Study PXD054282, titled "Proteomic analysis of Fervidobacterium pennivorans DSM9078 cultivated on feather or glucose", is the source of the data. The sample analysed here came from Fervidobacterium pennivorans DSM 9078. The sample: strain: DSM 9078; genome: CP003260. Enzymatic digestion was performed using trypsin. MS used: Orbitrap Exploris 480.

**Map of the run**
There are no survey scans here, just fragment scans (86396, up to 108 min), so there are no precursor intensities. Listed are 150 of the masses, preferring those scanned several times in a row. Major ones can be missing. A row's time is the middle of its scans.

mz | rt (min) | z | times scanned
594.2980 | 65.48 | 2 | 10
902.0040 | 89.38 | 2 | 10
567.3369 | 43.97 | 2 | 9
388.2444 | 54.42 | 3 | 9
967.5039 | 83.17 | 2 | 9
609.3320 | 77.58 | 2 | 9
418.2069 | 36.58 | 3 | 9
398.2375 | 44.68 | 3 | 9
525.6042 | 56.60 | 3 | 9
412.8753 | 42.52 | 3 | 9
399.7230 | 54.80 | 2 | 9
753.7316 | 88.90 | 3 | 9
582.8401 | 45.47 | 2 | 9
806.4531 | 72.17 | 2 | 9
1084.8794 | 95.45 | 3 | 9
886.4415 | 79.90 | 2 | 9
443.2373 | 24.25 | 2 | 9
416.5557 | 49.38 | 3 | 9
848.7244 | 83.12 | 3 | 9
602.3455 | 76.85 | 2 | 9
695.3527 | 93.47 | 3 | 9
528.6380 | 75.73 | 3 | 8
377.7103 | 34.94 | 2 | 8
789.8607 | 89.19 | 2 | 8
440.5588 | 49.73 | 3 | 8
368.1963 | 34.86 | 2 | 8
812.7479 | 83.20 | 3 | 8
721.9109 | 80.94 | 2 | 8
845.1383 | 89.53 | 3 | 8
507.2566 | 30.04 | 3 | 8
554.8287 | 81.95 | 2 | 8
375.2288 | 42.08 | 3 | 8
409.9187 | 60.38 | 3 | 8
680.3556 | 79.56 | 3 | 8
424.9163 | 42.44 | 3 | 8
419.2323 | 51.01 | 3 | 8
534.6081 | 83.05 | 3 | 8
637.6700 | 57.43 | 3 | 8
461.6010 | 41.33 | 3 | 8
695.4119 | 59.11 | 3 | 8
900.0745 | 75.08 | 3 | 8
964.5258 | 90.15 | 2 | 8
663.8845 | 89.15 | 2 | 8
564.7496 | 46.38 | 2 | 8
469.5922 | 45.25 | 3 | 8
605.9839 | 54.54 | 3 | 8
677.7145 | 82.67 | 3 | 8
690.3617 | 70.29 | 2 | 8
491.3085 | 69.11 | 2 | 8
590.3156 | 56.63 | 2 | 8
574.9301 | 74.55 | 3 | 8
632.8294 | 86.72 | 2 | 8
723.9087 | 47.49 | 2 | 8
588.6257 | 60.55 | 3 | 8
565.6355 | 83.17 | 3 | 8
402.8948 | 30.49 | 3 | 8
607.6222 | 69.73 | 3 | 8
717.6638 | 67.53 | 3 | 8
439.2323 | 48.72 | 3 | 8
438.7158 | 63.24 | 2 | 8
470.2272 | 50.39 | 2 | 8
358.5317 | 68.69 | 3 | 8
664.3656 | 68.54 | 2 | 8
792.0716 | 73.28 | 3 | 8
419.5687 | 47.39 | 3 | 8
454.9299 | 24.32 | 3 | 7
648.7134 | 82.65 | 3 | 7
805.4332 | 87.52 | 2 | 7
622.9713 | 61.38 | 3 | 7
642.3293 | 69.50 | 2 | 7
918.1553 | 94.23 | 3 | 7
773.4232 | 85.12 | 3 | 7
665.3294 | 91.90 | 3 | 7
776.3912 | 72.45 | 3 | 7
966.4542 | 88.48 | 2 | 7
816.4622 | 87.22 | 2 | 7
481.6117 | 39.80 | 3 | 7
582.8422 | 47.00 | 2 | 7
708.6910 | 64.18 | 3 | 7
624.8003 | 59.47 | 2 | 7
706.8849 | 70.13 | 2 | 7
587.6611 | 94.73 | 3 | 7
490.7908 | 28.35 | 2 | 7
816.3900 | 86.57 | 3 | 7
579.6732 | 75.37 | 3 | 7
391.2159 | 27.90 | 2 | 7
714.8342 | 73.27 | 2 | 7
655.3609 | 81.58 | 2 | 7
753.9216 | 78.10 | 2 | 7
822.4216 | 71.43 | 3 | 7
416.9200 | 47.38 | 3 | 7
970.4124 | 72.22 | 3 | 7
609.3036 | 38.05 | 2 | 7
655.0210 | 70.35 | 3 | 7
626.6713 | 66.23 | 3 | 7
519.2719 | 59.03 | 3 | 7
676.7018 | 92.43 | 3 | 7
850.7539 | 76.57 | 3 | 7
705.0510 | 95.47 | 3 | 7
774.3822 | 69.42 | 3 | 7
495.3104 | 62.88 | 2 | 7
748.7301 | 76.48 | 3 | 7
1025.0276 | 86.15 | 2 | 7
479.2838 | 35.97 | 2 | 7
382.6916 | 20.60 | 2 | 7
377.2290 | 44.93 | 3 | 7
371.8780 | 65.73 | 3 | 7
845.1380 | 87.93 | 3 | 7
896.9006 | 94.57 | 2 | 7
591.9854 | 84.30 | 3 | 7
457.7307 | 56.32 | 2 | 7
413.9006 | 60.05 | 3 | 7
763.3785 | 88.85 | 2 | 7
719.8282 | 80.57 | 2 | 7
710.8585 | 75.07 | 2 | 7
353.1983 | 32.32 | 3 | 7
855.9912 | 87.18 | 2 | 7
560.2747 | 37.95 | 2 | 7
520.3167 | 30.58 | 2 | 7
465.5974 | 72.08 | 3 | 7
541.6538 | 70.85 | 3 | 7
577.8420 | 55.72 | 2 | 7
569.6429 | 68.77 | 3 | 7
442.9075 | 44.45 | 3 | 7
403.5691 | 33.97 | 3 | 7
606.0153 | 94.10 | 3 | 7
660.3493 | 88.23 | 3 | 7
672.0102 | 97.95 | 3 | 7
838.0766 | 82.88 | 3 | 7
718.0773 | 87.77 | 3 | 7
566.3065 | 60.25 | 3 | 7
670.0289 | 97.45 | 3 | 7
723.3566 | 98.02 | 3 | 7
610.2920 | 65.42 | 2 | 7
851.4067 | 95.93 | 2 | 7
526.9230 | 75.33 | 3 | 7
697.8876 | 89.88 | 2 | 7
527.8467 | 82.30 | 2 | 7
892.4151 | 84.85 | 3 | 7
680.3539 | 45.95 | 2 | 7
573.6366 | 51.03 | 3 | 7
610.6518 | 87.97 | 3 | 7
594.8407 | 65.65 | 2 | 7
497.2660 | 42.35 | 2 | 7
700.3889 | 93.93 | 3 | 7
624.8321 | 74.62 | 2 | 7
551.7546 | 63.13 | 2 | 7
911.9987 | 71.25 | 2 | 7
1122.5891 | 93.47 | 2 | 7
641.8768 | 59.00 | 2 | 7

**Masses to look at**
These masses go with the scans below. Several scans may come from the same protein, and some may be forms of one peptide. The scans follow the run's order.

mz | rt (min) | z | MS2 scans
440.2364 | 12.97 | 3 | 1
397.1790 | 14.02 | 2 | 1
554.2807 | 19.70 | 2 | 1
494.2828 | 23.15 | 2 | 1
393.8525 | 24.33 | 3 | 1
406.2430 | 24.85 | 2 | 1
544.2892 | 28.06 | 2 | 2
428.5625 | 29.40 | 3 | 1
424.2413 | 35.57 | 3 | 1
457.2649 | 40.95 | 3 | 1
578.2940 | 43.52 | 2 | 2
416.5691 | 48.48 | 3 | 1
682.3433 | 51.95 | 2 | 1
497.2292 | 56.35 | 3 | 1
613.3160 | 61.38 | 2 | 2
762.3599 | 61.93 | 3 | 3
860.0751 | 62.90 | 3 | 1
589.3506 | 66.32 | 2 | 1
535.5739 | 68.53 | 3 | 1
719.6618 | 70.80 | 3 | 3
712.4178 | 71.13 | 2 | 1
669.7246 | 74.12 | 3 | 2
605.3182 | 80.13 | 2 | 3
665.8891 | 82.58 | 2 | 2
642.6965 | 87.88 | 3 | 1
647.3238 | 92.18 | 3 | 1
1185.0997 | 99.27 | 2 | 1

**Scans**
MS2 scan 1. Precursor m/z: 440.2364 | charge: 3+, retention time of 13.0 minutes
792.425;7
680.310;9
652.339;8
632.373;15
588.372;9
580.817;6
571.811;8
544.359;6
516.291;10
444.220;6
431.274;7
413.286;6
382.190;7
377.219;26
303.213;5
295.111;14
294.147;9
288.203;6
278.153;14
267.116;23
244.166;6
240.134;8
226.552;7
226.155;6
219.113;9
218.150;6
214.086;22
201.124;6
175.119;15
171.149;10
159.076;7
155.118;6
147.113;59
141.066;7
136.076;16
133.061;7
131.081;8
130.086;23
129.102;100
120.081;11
Candidates, best first:
1) GTETEEKIQKR	0.90
Assignments: 131.081 (a2+) | 141.066 (b2-H2O+) | 159.076 (b2+) | 175.119 (y1+) | 303.213 (y2+) | 431.274 (y3+) | 516.291 (y8++) | 544.359 (y4+) | 571.811 (y9-H2O++) | 580.817 (y9++)

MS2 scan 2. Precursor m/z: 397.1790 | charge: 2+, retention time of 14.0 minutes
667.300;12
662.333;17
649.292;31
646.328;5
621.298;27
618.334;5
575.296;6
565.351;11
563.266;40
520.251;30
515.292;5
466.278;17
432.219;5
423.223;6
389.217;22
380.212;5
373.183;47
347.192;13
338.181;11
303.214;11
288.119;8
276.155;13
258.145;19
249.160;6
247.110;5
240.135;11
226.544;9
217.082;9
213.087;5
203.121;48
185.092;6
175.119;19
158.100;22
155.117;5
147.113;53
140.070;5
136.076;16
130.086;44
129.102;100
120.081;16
Candidates, best first:
1) ETMEAGR	0.90
Assignments: 175.119 (y1+) | 213.087 (b2-H2O+) | 432.219 (y4+) | 563.266 (y5+)

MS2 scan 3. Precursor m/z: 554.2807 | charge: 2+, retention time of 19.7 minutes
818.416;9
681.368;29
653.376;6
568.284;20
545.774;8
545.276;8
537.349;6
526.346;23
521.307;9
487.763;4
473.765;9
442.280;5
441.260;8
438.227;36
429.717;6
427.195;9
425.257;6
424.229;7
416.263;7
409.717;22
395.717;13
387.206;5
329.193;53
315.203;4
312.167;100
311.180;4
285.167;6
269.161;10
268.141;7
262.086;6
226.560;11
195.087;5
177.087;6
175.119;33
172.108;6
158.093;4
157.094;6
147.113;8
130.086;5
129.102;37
Candidates, best first:
1) QRPGEIHGVD	0.99
Assignments: 268.141 (b2-NH3+) | 285.167 (b2+) | 311.180 (internal-RPG) | 409.717 (b7++) | 427.195 (y4+) | 429.717 (b8-NH3++) | 438.227 (b8++) | 487.763 (b9++) | 545.276 (precursor-H2O++) | 545.774 (precursor-H2O++ isotope) | 568.284 (b5+) | 653.376 (a6+) | 681.368 (b6+)

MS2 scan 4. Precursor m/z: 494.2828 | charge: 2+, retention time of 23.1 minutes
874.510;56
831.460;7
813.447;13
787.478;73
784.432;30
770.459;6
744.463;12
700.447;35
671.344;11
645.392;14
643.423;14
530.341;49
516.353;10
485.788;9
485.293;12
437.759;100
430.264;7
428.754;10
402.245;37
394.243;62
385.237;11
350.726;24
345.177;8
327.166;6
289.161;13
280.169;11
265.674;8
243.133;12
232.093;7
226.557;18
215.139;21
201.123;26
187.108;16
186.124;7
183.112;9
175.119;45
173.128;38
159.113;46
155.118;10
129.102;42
Candidates, best first:
1) SVLERVER	0.90
Assignments: 159.113 (a2+) | 175.119 (y1+) | 187.108 (b2+) | 280.169 (y4++) | 671.344 (y5-NH3+) | 784.432 (y6-NH3+) | 813.447 (b7+)
Likely also present: LSSGLKINR, 2+, precursor 494.30. Ions: 201.123 (b2+) | 289.161 (y2+) | 345.177 (b4+) | 402.245 (y3+) | 530.341 (y4+) | 643.423 (y5+) | 700.447 (y6+) | 787.478 (y7+) | 874.510 (y8+)

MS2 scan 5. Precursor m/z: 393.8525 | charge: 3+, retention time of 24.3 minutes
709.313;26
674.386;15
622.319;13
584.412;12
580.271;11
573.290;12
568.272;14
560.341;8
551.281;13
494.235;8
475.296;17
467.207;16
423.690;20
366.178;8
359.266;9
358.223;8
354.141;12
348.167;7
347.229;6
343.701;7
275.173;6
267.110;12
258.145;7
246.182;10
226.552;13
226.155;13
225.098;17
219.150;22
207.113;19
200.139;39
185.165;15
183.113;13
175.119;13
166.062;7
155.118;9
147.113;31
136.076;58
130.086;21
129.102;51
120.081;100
Candidates, best first:
1) FVSHEEFER	0.90
Assignments: 120.081 (Imm-F) | 175.119 (y1+) | 219.150 (a2+) | 354.141 (internal-SHE) | 423.690 (y6++) | 467.207 (y7++) | 580.271 (y4+) | 709.313 (y5+)

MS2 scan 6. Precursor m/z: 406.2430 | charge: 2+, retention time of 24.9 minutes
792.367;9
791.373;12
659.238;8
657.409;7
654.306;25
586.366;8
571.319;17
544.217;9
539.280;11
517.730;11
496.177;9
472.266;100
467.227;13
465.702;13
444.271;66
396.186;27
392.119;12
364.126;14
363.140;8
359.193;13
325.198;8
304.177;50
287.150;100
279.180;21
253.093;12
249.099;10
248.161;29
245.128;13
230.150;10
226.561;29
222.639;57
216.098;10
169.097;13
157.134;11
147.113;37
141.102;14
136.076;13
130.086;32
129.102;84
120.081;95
Candidates, best first:
1) GPAVQALR	0.90
Assignments: 586.366 (y5+) | 657.409 (y6+)

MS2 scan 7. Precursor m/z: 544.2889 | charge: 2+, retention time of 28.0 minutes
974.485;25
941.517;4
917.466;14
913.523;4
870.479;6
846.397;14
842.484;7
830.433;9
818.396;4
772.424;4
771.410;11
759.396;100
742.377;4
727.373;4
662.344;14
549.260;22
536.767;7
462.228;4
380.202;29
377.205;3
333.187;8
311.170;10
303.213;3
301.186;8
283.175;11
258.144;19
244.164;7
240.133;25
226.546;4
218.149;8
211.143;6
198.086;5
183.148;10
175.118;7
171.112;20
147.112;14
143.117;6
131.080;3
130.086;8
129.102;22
Candidates, best first:
1) LGSAPLSEGTR	0.99
Assignments: 143.117 (a2+) | 171.112 (b2+) | 175.118 (y1+) | 183.148 (internal-PL-CO) | 211.143 (internal-PL) | 240.133 (b3-H2O+) | 258.144 (b3+) | 311.170 (b4-H2O+) | 333.187 (y3+) | 380.202 (y7++) | 462.228 (y4+) | 549.260 (y5+) | 662.344 (y6+) | 742.377 (y7-NH3+) | 759.396 (y7+) | 830.433 (y8+) | 917.466 (y9+) | 974.485 (y10+)

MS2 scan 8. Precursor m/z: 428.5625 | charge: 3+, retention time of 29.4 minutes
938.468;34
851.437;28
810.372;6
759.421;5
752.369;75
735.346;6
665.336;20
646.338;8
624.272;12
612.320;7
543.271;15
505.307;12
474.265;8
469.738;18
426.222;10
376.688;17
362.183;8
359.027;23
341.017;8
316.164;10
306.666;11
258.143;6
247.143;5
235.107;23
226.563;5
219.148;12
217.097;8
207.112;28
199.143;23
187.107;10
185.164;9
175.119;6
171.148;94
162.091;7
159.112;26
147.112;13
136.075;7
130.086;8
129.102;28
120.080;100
Candidates, best first:
1) VVFSVSC(cam)TTRK	0.99
Assignments: 120.080 (Imm-F) | 129.102 (y1-H2O+) | 130.086 (y1-NH3+) | 147.112 (y1+) | 159.112 (internal-SV-CO) | 171.148 (a2+) | 187.107 (internal-SV) | 199.143 (b2+) | 207.112 (internal-FS-CO) | 217.097 (internal-FS-H2O) | 219.148 (internal-VF-CO) | 235.107 (internal-FS) | 247.143 (internal-VF) | 376.688 (y6++) | 426.222 (y7++) | 469.738 (y8++) | 505.307 (y4+) | 543.271 (y9++) | 665.336 (y5+) | 735.346 (y6-NH3+) | 752.369 (y6+) | 851.437 (y7+) | 938.468 (y8+)

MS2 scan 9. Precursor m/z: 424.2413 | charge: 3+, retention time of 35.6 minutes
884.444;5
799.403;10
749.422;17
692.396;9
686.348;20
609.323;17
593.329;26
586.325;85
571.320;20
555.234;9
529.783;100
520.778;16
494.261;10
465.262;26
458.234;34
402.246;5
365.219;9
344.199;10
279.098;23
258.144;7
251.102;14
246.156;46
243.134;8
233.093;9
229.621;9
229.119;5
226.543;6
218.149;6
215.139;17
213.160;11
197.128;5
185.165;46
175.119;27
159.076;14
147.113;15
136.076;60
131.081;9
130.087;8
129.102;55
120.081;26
Candidates, best first:
1) VLEIEREVQR	0.99
Assignments: 175.119 (y1+) | 185.165 (a2+) | 213.160 (b2+) | 344.199 (y5++) | 402.246 (y3+) | 465.262 (y7++) | 520.778 (y8-H2O++) | 529.783 (y8++) | 586.325 (y9++) | 799.403 (y6-NH3+)

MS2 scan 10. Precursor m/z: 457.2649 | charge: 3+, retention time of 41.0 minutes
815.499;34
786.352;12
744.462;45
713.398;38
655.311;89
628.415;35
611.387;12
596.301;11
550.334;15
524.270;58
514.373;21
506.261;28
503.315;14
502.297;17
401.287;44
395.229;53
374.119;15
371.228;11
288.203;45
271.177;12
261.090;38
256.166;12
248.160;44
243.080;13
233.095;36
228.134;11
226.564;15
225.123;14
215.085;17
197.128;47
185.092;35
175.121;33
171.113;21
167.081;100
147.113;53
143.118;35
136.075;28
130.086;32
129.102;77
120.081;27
Candidates, best first:
1) KLENQENLLLR	0.99
Assignments: 175.121 (y1+) | 271.177 (y2-NH3+) | 288.203 (y2+) | 371.228 (b3+) | 401.287 (y3+) | 514.373 (y4+) | 596.301 (b5-NH3+) | 611.387 (y5-NH3+) | 628.415 (y5+)
Likely also present: EMMEFTK, 2+, precursor 458.20. Ions: 147.113 (y1+) | 248.160 (y2+) | 261.090 (b2+) | 395.229 (y3+) | 524.270 (y4+) | 655.311 (y5+) | 786.352 (y6+)

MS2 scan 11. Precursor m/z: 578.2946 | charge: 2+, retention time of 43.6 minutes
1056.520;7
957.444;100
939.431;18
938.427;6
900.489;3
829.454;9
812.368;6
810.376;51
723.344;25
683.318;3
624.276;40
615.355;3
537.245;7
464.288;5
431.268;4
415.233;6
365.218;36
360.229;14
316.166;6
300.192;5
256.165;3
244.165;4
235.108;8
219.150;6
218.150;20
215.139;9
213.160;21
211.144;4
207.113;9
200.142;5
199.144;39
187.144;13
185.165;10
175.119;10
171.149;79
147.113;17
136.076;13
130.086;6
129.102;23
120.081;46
Compared with scan 8, this peptide measures about 128.09 Da lighter. The peaks in common include that scan's b2+. Moved by the same mass: that scan's y5+ to 537.245 (y4+ here), y6+ to 624.276 (y5+ here), y7+ to 723.344 (y6+ here), y8+ to 810.376 (y7+ here).
Candidates, best first:
1) VVFSVSC(cam)TTR	0.99
Assignments: 120.081 (Imm-F) | 171.149 (a2+) | 175.119 (y1+) | 199.144 (b2+) | 207.113 (internal-FS-CO) | 235.108 (internal-FS) | 415.233 (b4-H2O+) | 537.245 (y4+) | 624.276 (y5+) | 723.344 (y6+) | 810.376 (y7+) | 939.431 (y8-H2O+) | 957.444 (y8+) | 1056.520 (y9+)

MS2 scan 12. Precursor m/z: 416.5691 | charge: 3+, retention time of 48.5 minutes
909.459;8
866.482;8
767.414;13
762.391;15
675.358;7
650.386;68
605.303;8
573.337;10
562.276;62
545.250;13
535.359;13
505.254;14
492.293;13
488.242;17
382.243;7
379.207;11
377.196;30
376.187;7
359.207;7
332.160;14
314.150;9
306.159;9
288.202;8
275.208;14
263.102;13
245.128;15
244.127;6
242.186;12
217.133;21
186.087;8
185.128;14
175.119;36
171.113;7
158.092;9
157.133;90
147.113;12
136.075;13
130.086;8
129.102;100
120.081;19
Candidates, best first:
1) IKPFSIGQAMR	0.99
Assignments: 120.081 (Imm-F) | 158.092 (y1-NH3+) | 175.119 (y1+) | 242.186 (b2+) | 306.159 (y2+) | 314.150 (internal-PFS-H2O) | 332.160 (internal-PFS) | 377.196 (y3+) | 505.254 (y4+) | 545.250 (y5-NH3+) | 562.276 (y5+) | 573.337 (b5+) | 675.358 (y6+) | 762.391 (y7+) | 909.459 (y8+)

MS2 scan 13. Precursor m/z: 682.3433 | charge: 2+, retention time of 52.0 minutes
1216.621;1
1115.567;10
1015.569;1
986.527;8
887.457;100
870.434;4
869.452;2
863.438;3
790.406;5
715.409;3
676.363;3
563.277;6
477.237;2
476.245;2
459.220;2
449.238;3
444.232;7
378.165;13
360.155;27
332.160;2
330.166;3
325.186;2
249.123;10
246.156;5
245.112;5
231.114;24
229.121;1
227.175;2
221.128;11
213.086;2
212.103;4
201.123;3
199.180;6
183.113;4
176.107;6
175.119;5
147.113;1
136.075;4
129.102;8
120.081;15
Candidates, best first:
1) FTEVPNLSTEAR	0.99
Assignments: 120.081 (Imm-F) | 175.119 (y1+) | 183.113 (internal-LS-H2O) | 201.123 (internal-LS) | 212.103 (internal-PN) | 221.128 (a2+) | 231.114 (b2-H2O+) | 246.156 (y2+) | 249.123 (b2+) | 325.186 (internal-PNL) | 330.166 (internal-TEV) | 360.155 (b3-H2O+) | 378.165 (b3+) | 444.232 (y8++) | 449.238 (a4+) | 459.220 (b4-H2O+) | 476.245 (y4+) | 477.237 (b4+) | 563.277 (y5+) | 676.363 (y6+) | 790.406 (y7+) | 869.452 (y8-H2O+) | 870.434 (b8-H2O+) | 887.457 (y8+) | 986.527 (y9+) | 1115.567 (y10+) | 1216.621 (y11+)

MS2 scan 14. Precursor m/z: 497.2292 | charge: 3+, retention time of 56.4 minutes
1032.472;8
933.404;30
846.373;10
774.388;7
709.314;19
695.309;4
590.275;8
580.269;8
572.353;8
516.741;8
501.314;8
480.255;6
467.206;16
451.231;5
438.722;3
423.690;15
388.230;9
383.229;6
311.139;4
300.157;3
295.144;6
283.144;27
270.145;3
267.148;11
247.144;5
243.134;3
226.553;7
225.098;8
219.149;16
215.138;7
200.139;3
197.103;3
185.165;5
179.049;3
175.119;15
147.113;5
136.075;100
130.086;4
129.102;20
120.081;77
Relative to scan 5, the neutral mass is about 310.13 Da heavier. Shared peaks include that scan's y1+, y4+, y5+, y6++ and y7++.
Candidates, best first:
1) YFFVSHEEFER	0.99
Assignments: 120.081 (Imm-F) | 136.075 (Imm-Y) | 175.119 (y1+) | 197.103 (internal-SH-CO) | 219.149 (internal-FV-CO) | 225.098 (internal-SH) | 247.144 (internal-FV) | 267.148 (internal-FF-CO) | 283.144 (a2+) | 295.144 (internal-FF) | 311.139 (b2+) | 423.690 (y6++) | 451.231 (y3+) | 467.206 (y7++) | 516.741 (y8++) | 580.269 (y4+) | 590.275 (y9++) | 709.314 (y5+) | 846.373 (y6+) | 933.404 (y7+) | 1032.472 (y8+)

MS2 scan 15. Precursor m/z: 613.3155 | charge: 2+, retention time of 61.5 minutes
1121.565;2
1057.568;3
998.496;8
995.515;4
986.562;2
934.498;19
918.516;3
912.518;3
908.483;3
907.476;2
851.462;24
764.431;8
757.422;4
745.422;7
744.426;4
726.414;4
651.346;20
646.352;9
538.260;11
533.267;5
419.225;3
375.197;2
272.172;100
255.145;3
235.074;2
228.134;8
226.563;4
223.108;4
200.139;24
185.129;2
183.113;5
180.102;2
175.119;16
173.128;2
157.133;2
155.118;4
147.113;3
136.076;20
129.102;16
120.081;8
Candidates, best first:
1) NLM(ox)SIIYAER	0.99
Assignments: 136.076 (Imm-Y) | 175.119 (y1+) | 200.139 (a2+) | 228.134 (b2+) | 375.197 (y3+) | 538.260 (y4+) | 651.346 (y5+) | 764.431 (y6+) | 851.462 (y7+) | 934.498 (y8-CH4SO+) | 998.496 (y8+)
Likely also present: KAGVSISTVSYVLNNTGK, 3+, precursor 613.34. Ions: 147.113 (y1+) | 419.225 (y4+) | 533.267 (y5+) | 646.352 (y6+) | 744.426 (b8+) | 745.422 (y7+) | 908.483 (y8+) | 995.515 (y9+)

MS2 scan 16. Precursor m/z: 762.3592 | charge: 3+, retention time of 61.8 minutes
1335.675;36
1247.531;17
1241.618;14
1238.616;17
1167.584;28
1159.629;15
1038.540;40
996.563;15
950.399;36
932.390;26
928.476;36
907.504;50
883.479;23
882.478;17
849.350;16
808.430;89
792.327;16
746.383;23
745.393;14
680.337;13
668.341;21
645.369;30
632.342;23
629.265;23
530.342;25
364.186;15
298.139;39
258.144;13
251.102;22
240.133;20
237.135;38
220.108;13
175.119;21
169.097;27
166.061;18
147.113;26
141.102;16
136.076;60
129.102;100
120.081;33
Candidates, best first:
1) VHDNYYGTPAEMVYDNIRK	0.99
Assignments: 129.102 (y1-H2O+) | 136.076 (Imm-Y) | 141.102 (internal-PA-CO) | 147.113 (y1+) | 169.097 (internal-PA) | 237.135 (b2+) | 298.139 (internal-PAE) | 530.342 (y4+) | 629.265 (b5+) | 645.369 (y5+) | 668.341 (y11++) | 792.327 (b6+) | 808.430 (y6+) | 849.350 (b7+) | 907.504 (y7+) | 932.390 (b8-H2O+) | 950.399 (b8+) | 1038.540 (y8+) | 1167.584 (y9+) | 1238.616 (y10+) | 1247.531 (b11+) | 1335.675 (y11+)

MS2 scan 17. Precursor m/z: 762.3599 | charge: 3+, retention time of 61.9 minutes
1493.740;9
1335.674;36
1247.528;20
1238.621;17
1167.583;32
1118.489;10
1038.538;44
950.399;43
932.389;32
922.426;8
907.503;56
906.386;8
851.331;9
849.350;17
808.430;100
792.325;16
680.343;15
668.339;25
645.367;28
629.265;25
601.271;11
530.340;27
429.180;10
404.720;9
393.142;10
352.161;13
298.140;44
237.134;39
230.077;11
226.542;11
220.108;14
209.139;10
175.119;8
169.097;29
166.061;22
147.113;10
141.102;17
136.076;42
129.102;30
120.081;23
The same precursor as scan 16 and at about the same time. The peaks in common include scan 16's y5+, y6+, y7+, y8+, y9+, y10+, y11+ and y11++.
Candidates, best first:
1) VHDNYYGTPAEMVYDNIRK	0.99
Assignments: 129.102 (y1-H2O+) | 136.076 (Imm-Y) | 141.102 (internal-PA-CO) | 147.113 (y1+) | 169.097 (internal-PA) | 209.139 (a2+) | 230.077 (internal-DN) | 237.134 (b2+) | 298.140 (internal-PAE) | 352.161 (b3+) | 393.142 (internal-DNY) | 404.720 (y6++) | 429.180 (internal-PAEM) | 530.340 (y4+) | 601.271 (a5+) | 629.265 (b5+) | 645.367 (y5+) | 668.339 (y11++) | 792.325 (b6+) | 808.430 (y6+) | 849.350 (b7+) | 907.503 (y7+) | 932.389 (b8-H2O+) | 950.399 (b8+) | 1038.538 (y8+) | 1118.489 (b10+) | 1167.583 (y9+) | 1238.621 (y10+) | 1247.528 (b11+) | 1335.674 (y11+) | 1493.740 (y13+)

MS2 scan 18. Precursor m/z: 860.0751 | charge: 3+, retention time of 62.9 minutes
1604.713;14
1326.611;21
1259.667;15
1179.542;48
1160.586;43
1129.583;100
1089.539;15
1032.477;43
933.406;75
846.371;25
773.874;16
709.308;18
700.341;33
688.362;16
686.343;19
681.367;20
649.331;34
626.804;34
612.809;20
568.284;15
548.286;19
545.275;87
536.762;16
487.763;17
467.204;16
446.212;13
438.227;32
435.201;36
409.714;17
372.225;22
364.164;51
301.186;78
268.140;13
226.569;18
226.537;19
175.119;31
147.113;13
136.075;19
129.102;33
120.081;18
Relative to scan 14, the neutral mass is about 1088.54 Da heavier. The peaks in common include that scan's y1+, y5+, y6+, y7+, y7++ and y8+.
Candidates, best first:
1) QRPGEIHGVDYFFVSHEEFER	0.99
Assignments: 120.081 (Imm-F) | 136.075 (Imm-Y) | 175.119 (y1+) | 268.140 (b2-NH3+) | 409.714 (b7++) | 438.227 (b8++) | 467.204 (y7++) | 487.763 (b9++) | 536.762 (b10-NH3++) | 545.275 (b10++) | 568.284 (b5+) | 626.804 (b11++) | 681.367 (b6+) | 700.341 (b12++) | 709.308 (y5+) | 773.874 (b13++) | 846.371 (y6+) | 933.406 (y7+) | 1032.477 (y8+) | 1089.539 (b10+) | 1179.542 (y9+) | 1326.611 (y10+) | 1604.713 (y12+)

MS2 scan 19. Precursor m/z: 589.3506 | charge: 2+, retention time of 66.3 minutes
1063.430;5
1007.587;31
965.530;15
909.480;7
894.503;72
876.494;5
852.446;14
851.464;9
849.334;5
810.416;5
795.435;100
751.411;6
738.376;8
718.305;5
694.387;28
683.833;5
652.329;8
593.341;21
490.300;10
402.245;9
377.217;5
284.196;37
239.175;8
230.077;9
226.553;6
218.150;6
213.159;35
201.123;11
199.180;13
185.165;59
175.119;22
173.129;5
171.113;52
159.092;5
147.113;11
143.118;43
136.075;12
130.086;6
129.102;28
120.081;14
Candidates, best first:
1) AVIVTTGTFLR	0.99
Assignments: 120.081 (Imm-F) | 143.118 (a2+) | 171.113 (b2+) | 173.129 (internal-VT-CO) | 175.119 (y1+) | 185.165 (internal-VI-CO) | 201.123 (internal-VT) | 213.159 (internal-VI) | 284.196 (b3+) | 593.341 (y5+) | 694.387 (y6+) | 795.435 (y7+) | 876.494 (y8-H2O+) | 894.503 (y8+) | 1007.587 (y9+)

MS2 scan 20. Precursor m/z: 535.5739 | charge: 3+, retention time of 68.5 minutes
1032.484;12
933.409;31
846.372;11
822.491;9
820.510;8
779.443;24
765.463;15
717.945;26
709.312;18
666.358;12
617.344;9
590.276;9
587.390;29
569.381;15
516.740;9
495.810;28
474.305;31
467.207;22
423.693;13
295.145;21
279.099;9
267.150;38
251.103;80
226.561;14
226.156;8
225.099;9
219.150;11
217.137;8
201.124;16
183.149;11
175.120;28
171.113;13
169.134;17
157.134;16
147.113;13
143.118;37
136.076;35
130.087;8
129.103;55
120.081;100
Against scan 14, this peptide measures about 115.03 Da heavier. Shared peaks include scan 14's y5+, y6+, y6++, y7+, y7++, y8+, y8++ and y9++.
Candidates, best first:
1) DYFFVSHEEFER	0.99
Assignments: 120.081 (Imm-F) | 136.076 (Imm-Y) | 175.120 (y1+) | 225.099 (internal-SH) | 251.103 (a2+) | 267.150 (internal-FF-CO) | 279.099 (b2+) | 295.145 (internal-FF) | 423.693 (y6++) | 467.207 (y7++) | 516.740 (y8++) | 590.276 (y9++) | 709.312 (y5+) | 846.372 (y6+) | 933.409 (y7+) | 1032.484 (y8+)

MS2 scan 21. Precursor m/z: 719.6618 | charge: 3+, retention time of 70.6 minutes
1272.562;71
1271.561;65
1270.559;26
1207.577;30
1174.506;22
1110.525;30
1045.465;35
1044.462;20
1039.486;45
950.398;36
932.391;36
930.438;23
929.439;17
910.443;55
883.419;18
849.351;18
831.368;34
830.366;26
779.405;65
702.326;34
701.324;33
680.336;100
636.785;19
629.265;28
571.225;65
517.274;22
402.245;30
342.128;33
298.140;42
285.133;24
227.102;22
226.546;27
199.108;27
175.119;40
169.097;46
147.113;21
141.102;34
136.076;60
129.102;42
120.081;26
Relative to scan 16, this peptide measures about 128.09 Da lighter. The peaks in common include scan 16's b5+, b7+ and b8+. Moved by the same mass: scan 16's y4+ to 402.245 (y3+ here), y5+ to 517.274 (y4+ here), y6+ to 680.336 (y5+ here), y7+ to 779.405 (y6+ here), y8+ to 910.443 (y7+ here).
Candidates, best first:
1) VHDNYYGTPAEMVYDNIR	0.99
Assignments: 136.076 (Imm-Y) | 141.102 (internal-PA-CO) | 169.097 (internal-PA) | 175.119 (y1+) | 199.108 (internal-TP) | 298.140 (internal-PAE) | 402.245 (y3+) | 517.274 (y4+) | 629.265 (b5+) | 680.336 (y5+) | 779.405 (y6+) | 849.351 (b7+) | 910.443 (y7+) | 932.391 (b8-H2O+) | 950.398 (b8+) | 1039.486 (y8+) | 1110.525 (y9+) | 1207.577 (y10+)

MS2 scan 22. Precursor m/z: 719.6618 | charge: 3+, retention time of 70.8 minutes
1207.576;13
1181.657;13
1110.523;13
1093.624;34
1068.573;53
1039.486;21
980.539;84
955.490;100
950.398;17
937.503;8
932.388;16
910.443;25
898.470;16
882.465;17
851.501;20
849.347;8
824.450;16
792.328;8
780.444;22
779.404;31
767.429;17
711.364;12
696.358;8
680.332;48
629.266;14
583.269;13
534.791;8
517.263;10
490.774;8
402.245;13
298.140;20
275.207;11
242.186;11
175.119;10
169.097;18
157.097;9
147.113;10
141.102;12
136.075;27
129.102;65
The same precursor as scan 21 and at about the same time. The peaks in common include that scan's y1+, y3+, y5+, y6+, y7+, y8+, y9+ and y10+.
Candidates, best first:
1) VHDNYYGTPAEMVYDNIR	0.99
Assignments: 136.075 (Imm-Y) | 175.119 (y1+) | 298.140 (internal-PAE) | 402.245 (y3+) | 629.266 (b5+) | 680.332 (y5+) | 779.404 (y6+) | 792.328 (b6+) | 849.347 (b7+) | 910.443 (y7+) | 932.388 (b8-H2O+) | 950.398 (b8+) | 1039.486 (y8+) | 1110.523 (y9+) | 1207.576 (y10+)

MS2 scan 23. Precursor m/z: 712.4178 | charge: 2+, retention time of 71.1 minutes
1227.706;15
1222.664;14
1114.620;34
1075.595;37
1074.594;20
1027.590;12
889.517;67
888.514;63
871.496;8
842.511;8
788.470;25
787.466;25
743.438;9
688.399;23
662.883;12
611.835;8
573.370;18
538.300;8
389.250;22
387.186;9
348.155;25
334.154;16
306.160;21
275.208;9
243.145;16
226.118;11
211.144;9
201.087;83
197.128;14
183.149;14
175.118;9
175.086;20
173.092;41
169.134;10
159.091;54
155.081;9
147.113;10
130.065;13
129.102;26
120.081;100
Candidates, best first:
1) VPLSGQVNELLVR	0.90
Assignments: 169.134 (a2+) | 175.118 (y1+) | 197.128 (b2+) | 662.883 (y12++) | 743.438 (y6+) | 842.511 (y7+) | 1027.590 (y9+) | 1114.620 (y10+) | 1227.706 (y11+)

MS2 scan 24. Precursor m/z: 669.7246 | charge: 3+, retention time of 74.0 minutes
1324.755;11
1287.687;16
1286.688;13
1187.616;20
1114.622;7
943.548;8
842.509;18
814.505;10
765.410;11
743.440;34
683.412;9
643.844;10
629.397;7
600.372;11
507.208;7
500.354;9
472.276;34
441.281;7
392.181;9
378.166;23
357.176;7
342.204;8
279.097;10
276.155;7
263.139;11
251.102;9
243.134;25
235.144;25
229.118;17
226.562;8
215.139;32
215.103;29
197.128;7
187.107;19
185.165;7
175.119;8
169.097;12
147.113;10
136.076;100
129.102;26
Compared with scan 23, this peptide measures about 583.33 Da heavier. The peaks in common include that scan's y1+, y6+, y7+ and y10+.
Candidates, best first:
1) LENVKVPLSGQVNELLVR	0.99
Assignments: 175.119 (y1+) | 215.139 (a2+) | 243.134 (b2+) | 342.204 (b6++) | 357.176 (b3+) | 441.281 (internal-NVKV) | 500.354 (y4+) | 629.397 (y5+) | 683.412 (b6+) | 743.440 (y6+) | 842.509 (y7+) | 1114.622 (y10+) | 1324.755 (y12+)
Likely also present: VDYVEIVDEETLKPVEK, 3+, precursor 669.02. Ions: 147.113 (y1+) | 215.103 (b2+) | 276.155 (y2+) | 378.166 (b3+) | 472.276 (y4+) | 600.372 (y5+) | 814.505 (y7+) | 943.548 (y8+) | 1187.616 (y10+) | 1286.688 (y11+)

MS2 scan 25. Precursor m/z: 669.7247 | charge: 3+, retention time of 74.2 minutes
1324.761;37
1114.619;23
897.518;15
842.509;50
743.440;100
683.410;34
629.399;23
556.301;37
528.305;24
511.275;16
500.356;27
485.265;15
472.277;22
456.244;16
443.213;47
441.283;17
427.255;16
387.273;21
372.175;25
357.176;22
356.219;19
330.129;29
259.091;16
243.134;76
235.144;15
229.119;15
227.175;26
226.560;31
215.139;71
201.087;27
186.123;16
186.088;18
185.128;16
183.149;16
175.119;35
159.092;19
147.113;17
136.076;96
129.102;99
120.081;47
Same precursor as scan 24 and at about the same time. Recurring here: scan 24's b6+, y1+, y4+, y5+, y6+, y7+, y10+ and y12+.
Candidates, best first:
1) LENVKVPLSGQVNELLVR	0.99
Assignments: 175.119 (y1+) | 186.088 (internal-GQ) | 215.139 (a2+) | 227.175 (internal-LL) | 243.134 (b2+) | 356.219 (internal-ELL) | 357.176 (b3+) | 387.273 (y3+) | 441.283 (internal-NVKV) | 456.244 (b4+) | 500.356 (y4+) | 629.399 (y5+) | 683.410 (b6+) | 743.440 (y6+) | 842.509 (y7+) | 1114.619 (y10+) | 1324.761 (y12+)

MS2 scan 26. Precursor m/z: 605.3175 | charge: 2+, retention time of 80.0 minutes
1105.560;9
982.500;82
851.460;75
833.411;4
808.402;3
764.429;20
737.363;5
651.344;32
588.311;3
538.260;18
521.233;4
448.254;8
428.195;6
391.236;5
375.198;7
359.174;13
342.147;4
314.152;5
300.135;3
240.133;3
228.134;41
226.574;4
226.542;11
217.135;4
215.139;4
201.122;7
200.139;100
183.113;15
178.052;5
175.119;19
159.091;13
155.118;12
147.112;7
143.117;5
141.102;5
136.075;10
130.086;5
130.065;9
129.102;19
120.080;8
Compared with scan 15, the neutral mass is about 16.00 Da lighter. The peaks in common include that scan's b2+, y1+, y3+, y4+, y5+, y6+ and y7+. Shifted by that mass: scan 15's y8+ to 982.500.
Candidates, best first:
1) NLMSIIYAER	0.99
Assignments: 136.075 (Imm-Y) | 175.119 (y1+) | 183.113 (internal-SI-H2O) | 200.139 (a2+) | 201.122 (internal-SI) | 228.134 (b2+) | 342.147 (b3-NH3+) | 359.174 (b3+) | 375.198 (y3+) | 428.195 (b4-H2O+) | 521.233 (y4-NH3+) | 538.260 (y4+) | 651.344 (y5+) | 764.429 (y6+) | 851.460 (y7+) | 982.500 (y8+)

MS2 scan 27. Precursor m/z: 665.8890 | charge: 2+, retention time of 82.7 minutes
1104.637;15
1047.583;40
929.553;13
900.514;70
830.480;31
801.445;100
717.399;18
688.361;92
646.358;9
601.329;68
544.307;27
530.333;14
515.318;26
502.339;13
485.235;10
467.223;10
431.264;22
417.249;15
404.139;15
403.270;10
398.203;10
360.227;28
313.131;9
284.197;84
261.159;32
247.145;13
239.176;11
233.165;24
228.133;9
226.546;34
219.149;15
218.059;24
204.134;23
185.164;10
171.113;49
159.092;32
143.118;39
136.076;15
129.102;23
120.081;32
Candidates, best first:
1) GILFVISGPSGVGK	0.99
Assignments: 120.081 (Imm-F) | 129.102 (y1-H2O+) | 143.118 (a2+) | 171.113 (b2+) | 204.134 (y2+) | 219.149 (internal-FV-CO) | 233.165 (internal-LF-CO) | 247.145 (internal-FV) | 261.159 (internal-LF) | 284.197 (b3+) | 360.227 (y4+) | 398.203 (internal-PSGVG) | 403.270 (a4+) | 431.264 (b4+) | 502.339 (a5+) | 530.333 (b5+) | 544.307 (y6+) | 601.329 (y7+) | 688.361 (y8+) | 801.445 (y9+) | 900.514 (y10+) | 1047.583 (y11+)

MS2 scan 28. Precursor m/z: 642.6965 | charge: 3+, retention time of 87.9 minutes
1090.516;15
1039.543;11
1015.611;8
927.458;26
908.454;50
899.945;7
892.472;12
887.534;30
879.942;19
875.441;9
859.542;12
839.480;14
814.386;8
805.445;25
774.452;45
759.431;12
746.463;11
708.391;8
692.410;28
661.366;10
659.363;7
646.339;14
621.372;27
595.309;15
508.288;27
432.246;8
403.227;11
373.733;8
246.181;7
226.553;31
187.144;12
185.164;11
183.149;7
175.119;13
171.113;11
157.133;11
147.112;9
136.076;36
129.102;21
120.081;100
Candidates, best first:
1) IIRDYLIFSPLYGEVK	0.99
Assignments: 120.081 (Imm-F) | 129.102 (y1-H2O+) | 136.076 (Imm-Y) | 147.112 (y1+) | 246.181 (y2+) | 403.227 (y7++) | 432.246 (y4+) | 595.309 (y5+) | 661.366 (b5+) | 708.391 (y6+) | 774.452 (b6+) | 805.445 (y7+) | 859.542 (a7+) | 875.441 (y8-NH3+) | 887.534 (b7+) | 892.472 (y8+) | 1039.543 (y9+)
Likely also present: LGNEERIDYFALSFVR, 3+, precursor 643.67. Ions: 171.113 (b2+) | 175.119 (y1+) | 508.288 (y4+) | 621.372 (y5+) | 692.410 (y6+) | 839.480 (y7+) | 927.458 (b8+) | 1090.516 (b9+)

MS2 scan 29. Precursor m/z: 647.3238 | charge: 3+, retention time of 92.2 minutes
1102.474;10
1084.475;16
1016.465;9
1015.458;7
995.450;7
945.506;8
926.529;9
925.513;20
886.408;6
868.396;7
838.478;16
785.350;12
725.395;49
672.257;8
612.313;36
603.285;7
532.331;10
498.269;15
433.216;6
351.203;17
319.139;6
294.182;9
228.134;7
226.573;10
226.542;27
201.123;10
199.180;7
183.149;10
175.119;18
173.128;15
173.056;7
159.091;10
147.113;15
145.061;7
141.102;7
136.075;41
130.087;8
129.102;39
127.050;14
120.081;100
Candidates, best first:
1) GDFSAHGLTESLINFGFK	0.99
Assignments: 120.081 (Imm-F) | 129.102 (y1-H2O+) | 130.087 (y1-NH3+) | 145.061 (a2+) | 147.113 (y1+) | 173.056 (b2+) | 173.128 (internal-SL-CO) | 201.123 (internal-SL) | 228.134 (internal-IN) | 294.182 (y2+) | 319.139 (internal-NFG) | 351.203 (y3+) | 498.269 (y4+) | 612.313 (y5+) | 725.395 (y6+) | 785.350 (b8+) | 838.478 (y7+) | 868.396 (b9-H2O+) | 886.408 (b9+) | 925.513 (y8+) | 1015.458 (b10+) | 1016.465 (b10+ isotope) | 1084.475 (b11-H2O+) | 1102.474 (b11+)

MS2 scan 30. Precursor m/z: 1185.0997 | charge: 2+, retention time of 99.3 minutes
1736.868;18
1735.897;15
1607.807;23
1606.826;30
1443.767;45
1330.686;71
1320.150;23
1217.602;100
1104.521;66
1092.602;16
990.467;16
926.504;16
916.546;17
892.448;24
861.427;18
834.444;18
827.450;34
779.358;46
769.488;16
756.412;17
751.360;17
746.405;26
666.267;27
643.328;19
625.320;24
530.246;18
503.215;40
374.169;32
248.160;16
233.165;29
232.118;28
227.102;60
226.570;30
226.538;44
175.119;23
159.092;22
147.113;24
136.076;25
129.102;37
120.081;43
Candidates, best first:
1) FIPEFEYLIINEDLEESIR	0.99
Assignments: 120.081 (Imm-F) | 136.076 (Imm-Y) | 175.119 (y1+) | 227.102 (internal-PE) | 233.165 (a2+) | 374.169 (internal-PEF) | 503.215 (internal-PEFE) | 746.405 (y6+) | 779.358 (internal-PEFEYL) | 861.427 (y7+) | 990.467 (y8+) | 1104.521 (y9+) | 1217.602 (y10+) | 1330.686 (y11+) | 1443.767 (y12+) | 1606.826 (y13+) | 1735.897 (y14+) | 1736.868 (b14+)

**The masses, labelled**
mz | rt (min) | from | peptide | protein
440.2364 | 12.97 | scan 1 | GTETEEKIQKR | gmk
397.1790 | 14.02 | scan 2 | ETMEAGR | mnmG
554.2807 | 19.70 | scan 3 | QRPGEIHGVD | gmk
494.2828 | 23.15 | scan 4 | SVLERVER | gmk
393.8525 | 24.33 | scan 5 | FVSHEEFER | gmk
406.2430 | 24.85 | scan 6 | GPAVQALR | mnmG
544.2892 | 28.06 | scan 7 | LGSAPLSEGTR | mnmG
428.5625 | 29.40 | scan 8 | VVFSVSC(cam)TTRK | gmk
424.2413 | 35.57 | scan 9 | VLEIEREVQR | mnmG
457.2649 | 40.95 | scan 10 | KLENQENLLLR | mnmG
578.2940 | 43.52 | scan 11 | VVFSVSC(cam)TTR | gmk
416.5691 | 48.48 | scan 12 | IKPFSIGQAMR | mnmG
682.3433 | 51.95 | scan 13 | FTEVPNLSTEAR | mnmG
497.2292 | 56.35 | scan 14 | YFFVSHEEFER | gmk
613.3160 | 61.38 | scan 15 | NLM(ox)SIIYAER | gmk
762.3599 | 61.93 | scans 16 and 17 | VHDNYYGTPAEMVYDNIRK | gmk
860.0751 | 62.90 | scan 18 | QRPGEIHGVDYFFVSHEEFER | gmk
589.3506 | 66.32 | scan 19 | AVIVTTGTFLR | mnmG
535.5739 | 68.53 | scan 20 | DYFFVSHEEFER | gmk
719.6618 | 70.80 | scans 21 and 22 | VHDNYYGTPAEMVYDNIR | gmk
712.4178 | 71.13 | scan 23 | VPLSGQVNELLVR | mnmG
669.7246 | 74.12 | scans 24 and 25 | LENVKVPLSGQVNELLVR | mnmG
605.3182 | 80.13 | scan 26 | NLMSIIYAER | gmk
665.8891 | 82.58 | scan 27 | GILFVISGPSGVGK | gmk
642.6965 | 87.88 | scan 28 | IIRDYLIFSPLYGEVK | mnmG
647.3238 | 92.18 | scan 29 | GDFSAHGLTESLINFGFK | mnmG
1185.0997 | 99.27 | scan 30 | FIPEFEYLIINEDLEESIR | gmk

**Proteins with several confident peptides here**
- Scans 1, 3, 4, 5, 8, 11, 14, 15, 16, 17, 18, 20, 21, 22, 26, 27 and 30: 14 peptides of Guanylate kinase (gmk, H9UER8). These scans cover residues 16-29, 35-74, 87-105, 149-159 and 169-197 of its 217 residues.
- Scans 2, 6, 7, 9, 10, 12, 13, 19, 23, 24, 25, 28 and 29: 12 peptides of tRNA uridine 5-carboxymethylaminomethyl modification enzyme MnmG (mnmG, H9UET2). These scans cover residues 100-107, 122-132, 161-171, 179-185, 187-204, 265-280, 478-487, 492-520, 585-596 and 602-612 of its 631 residues.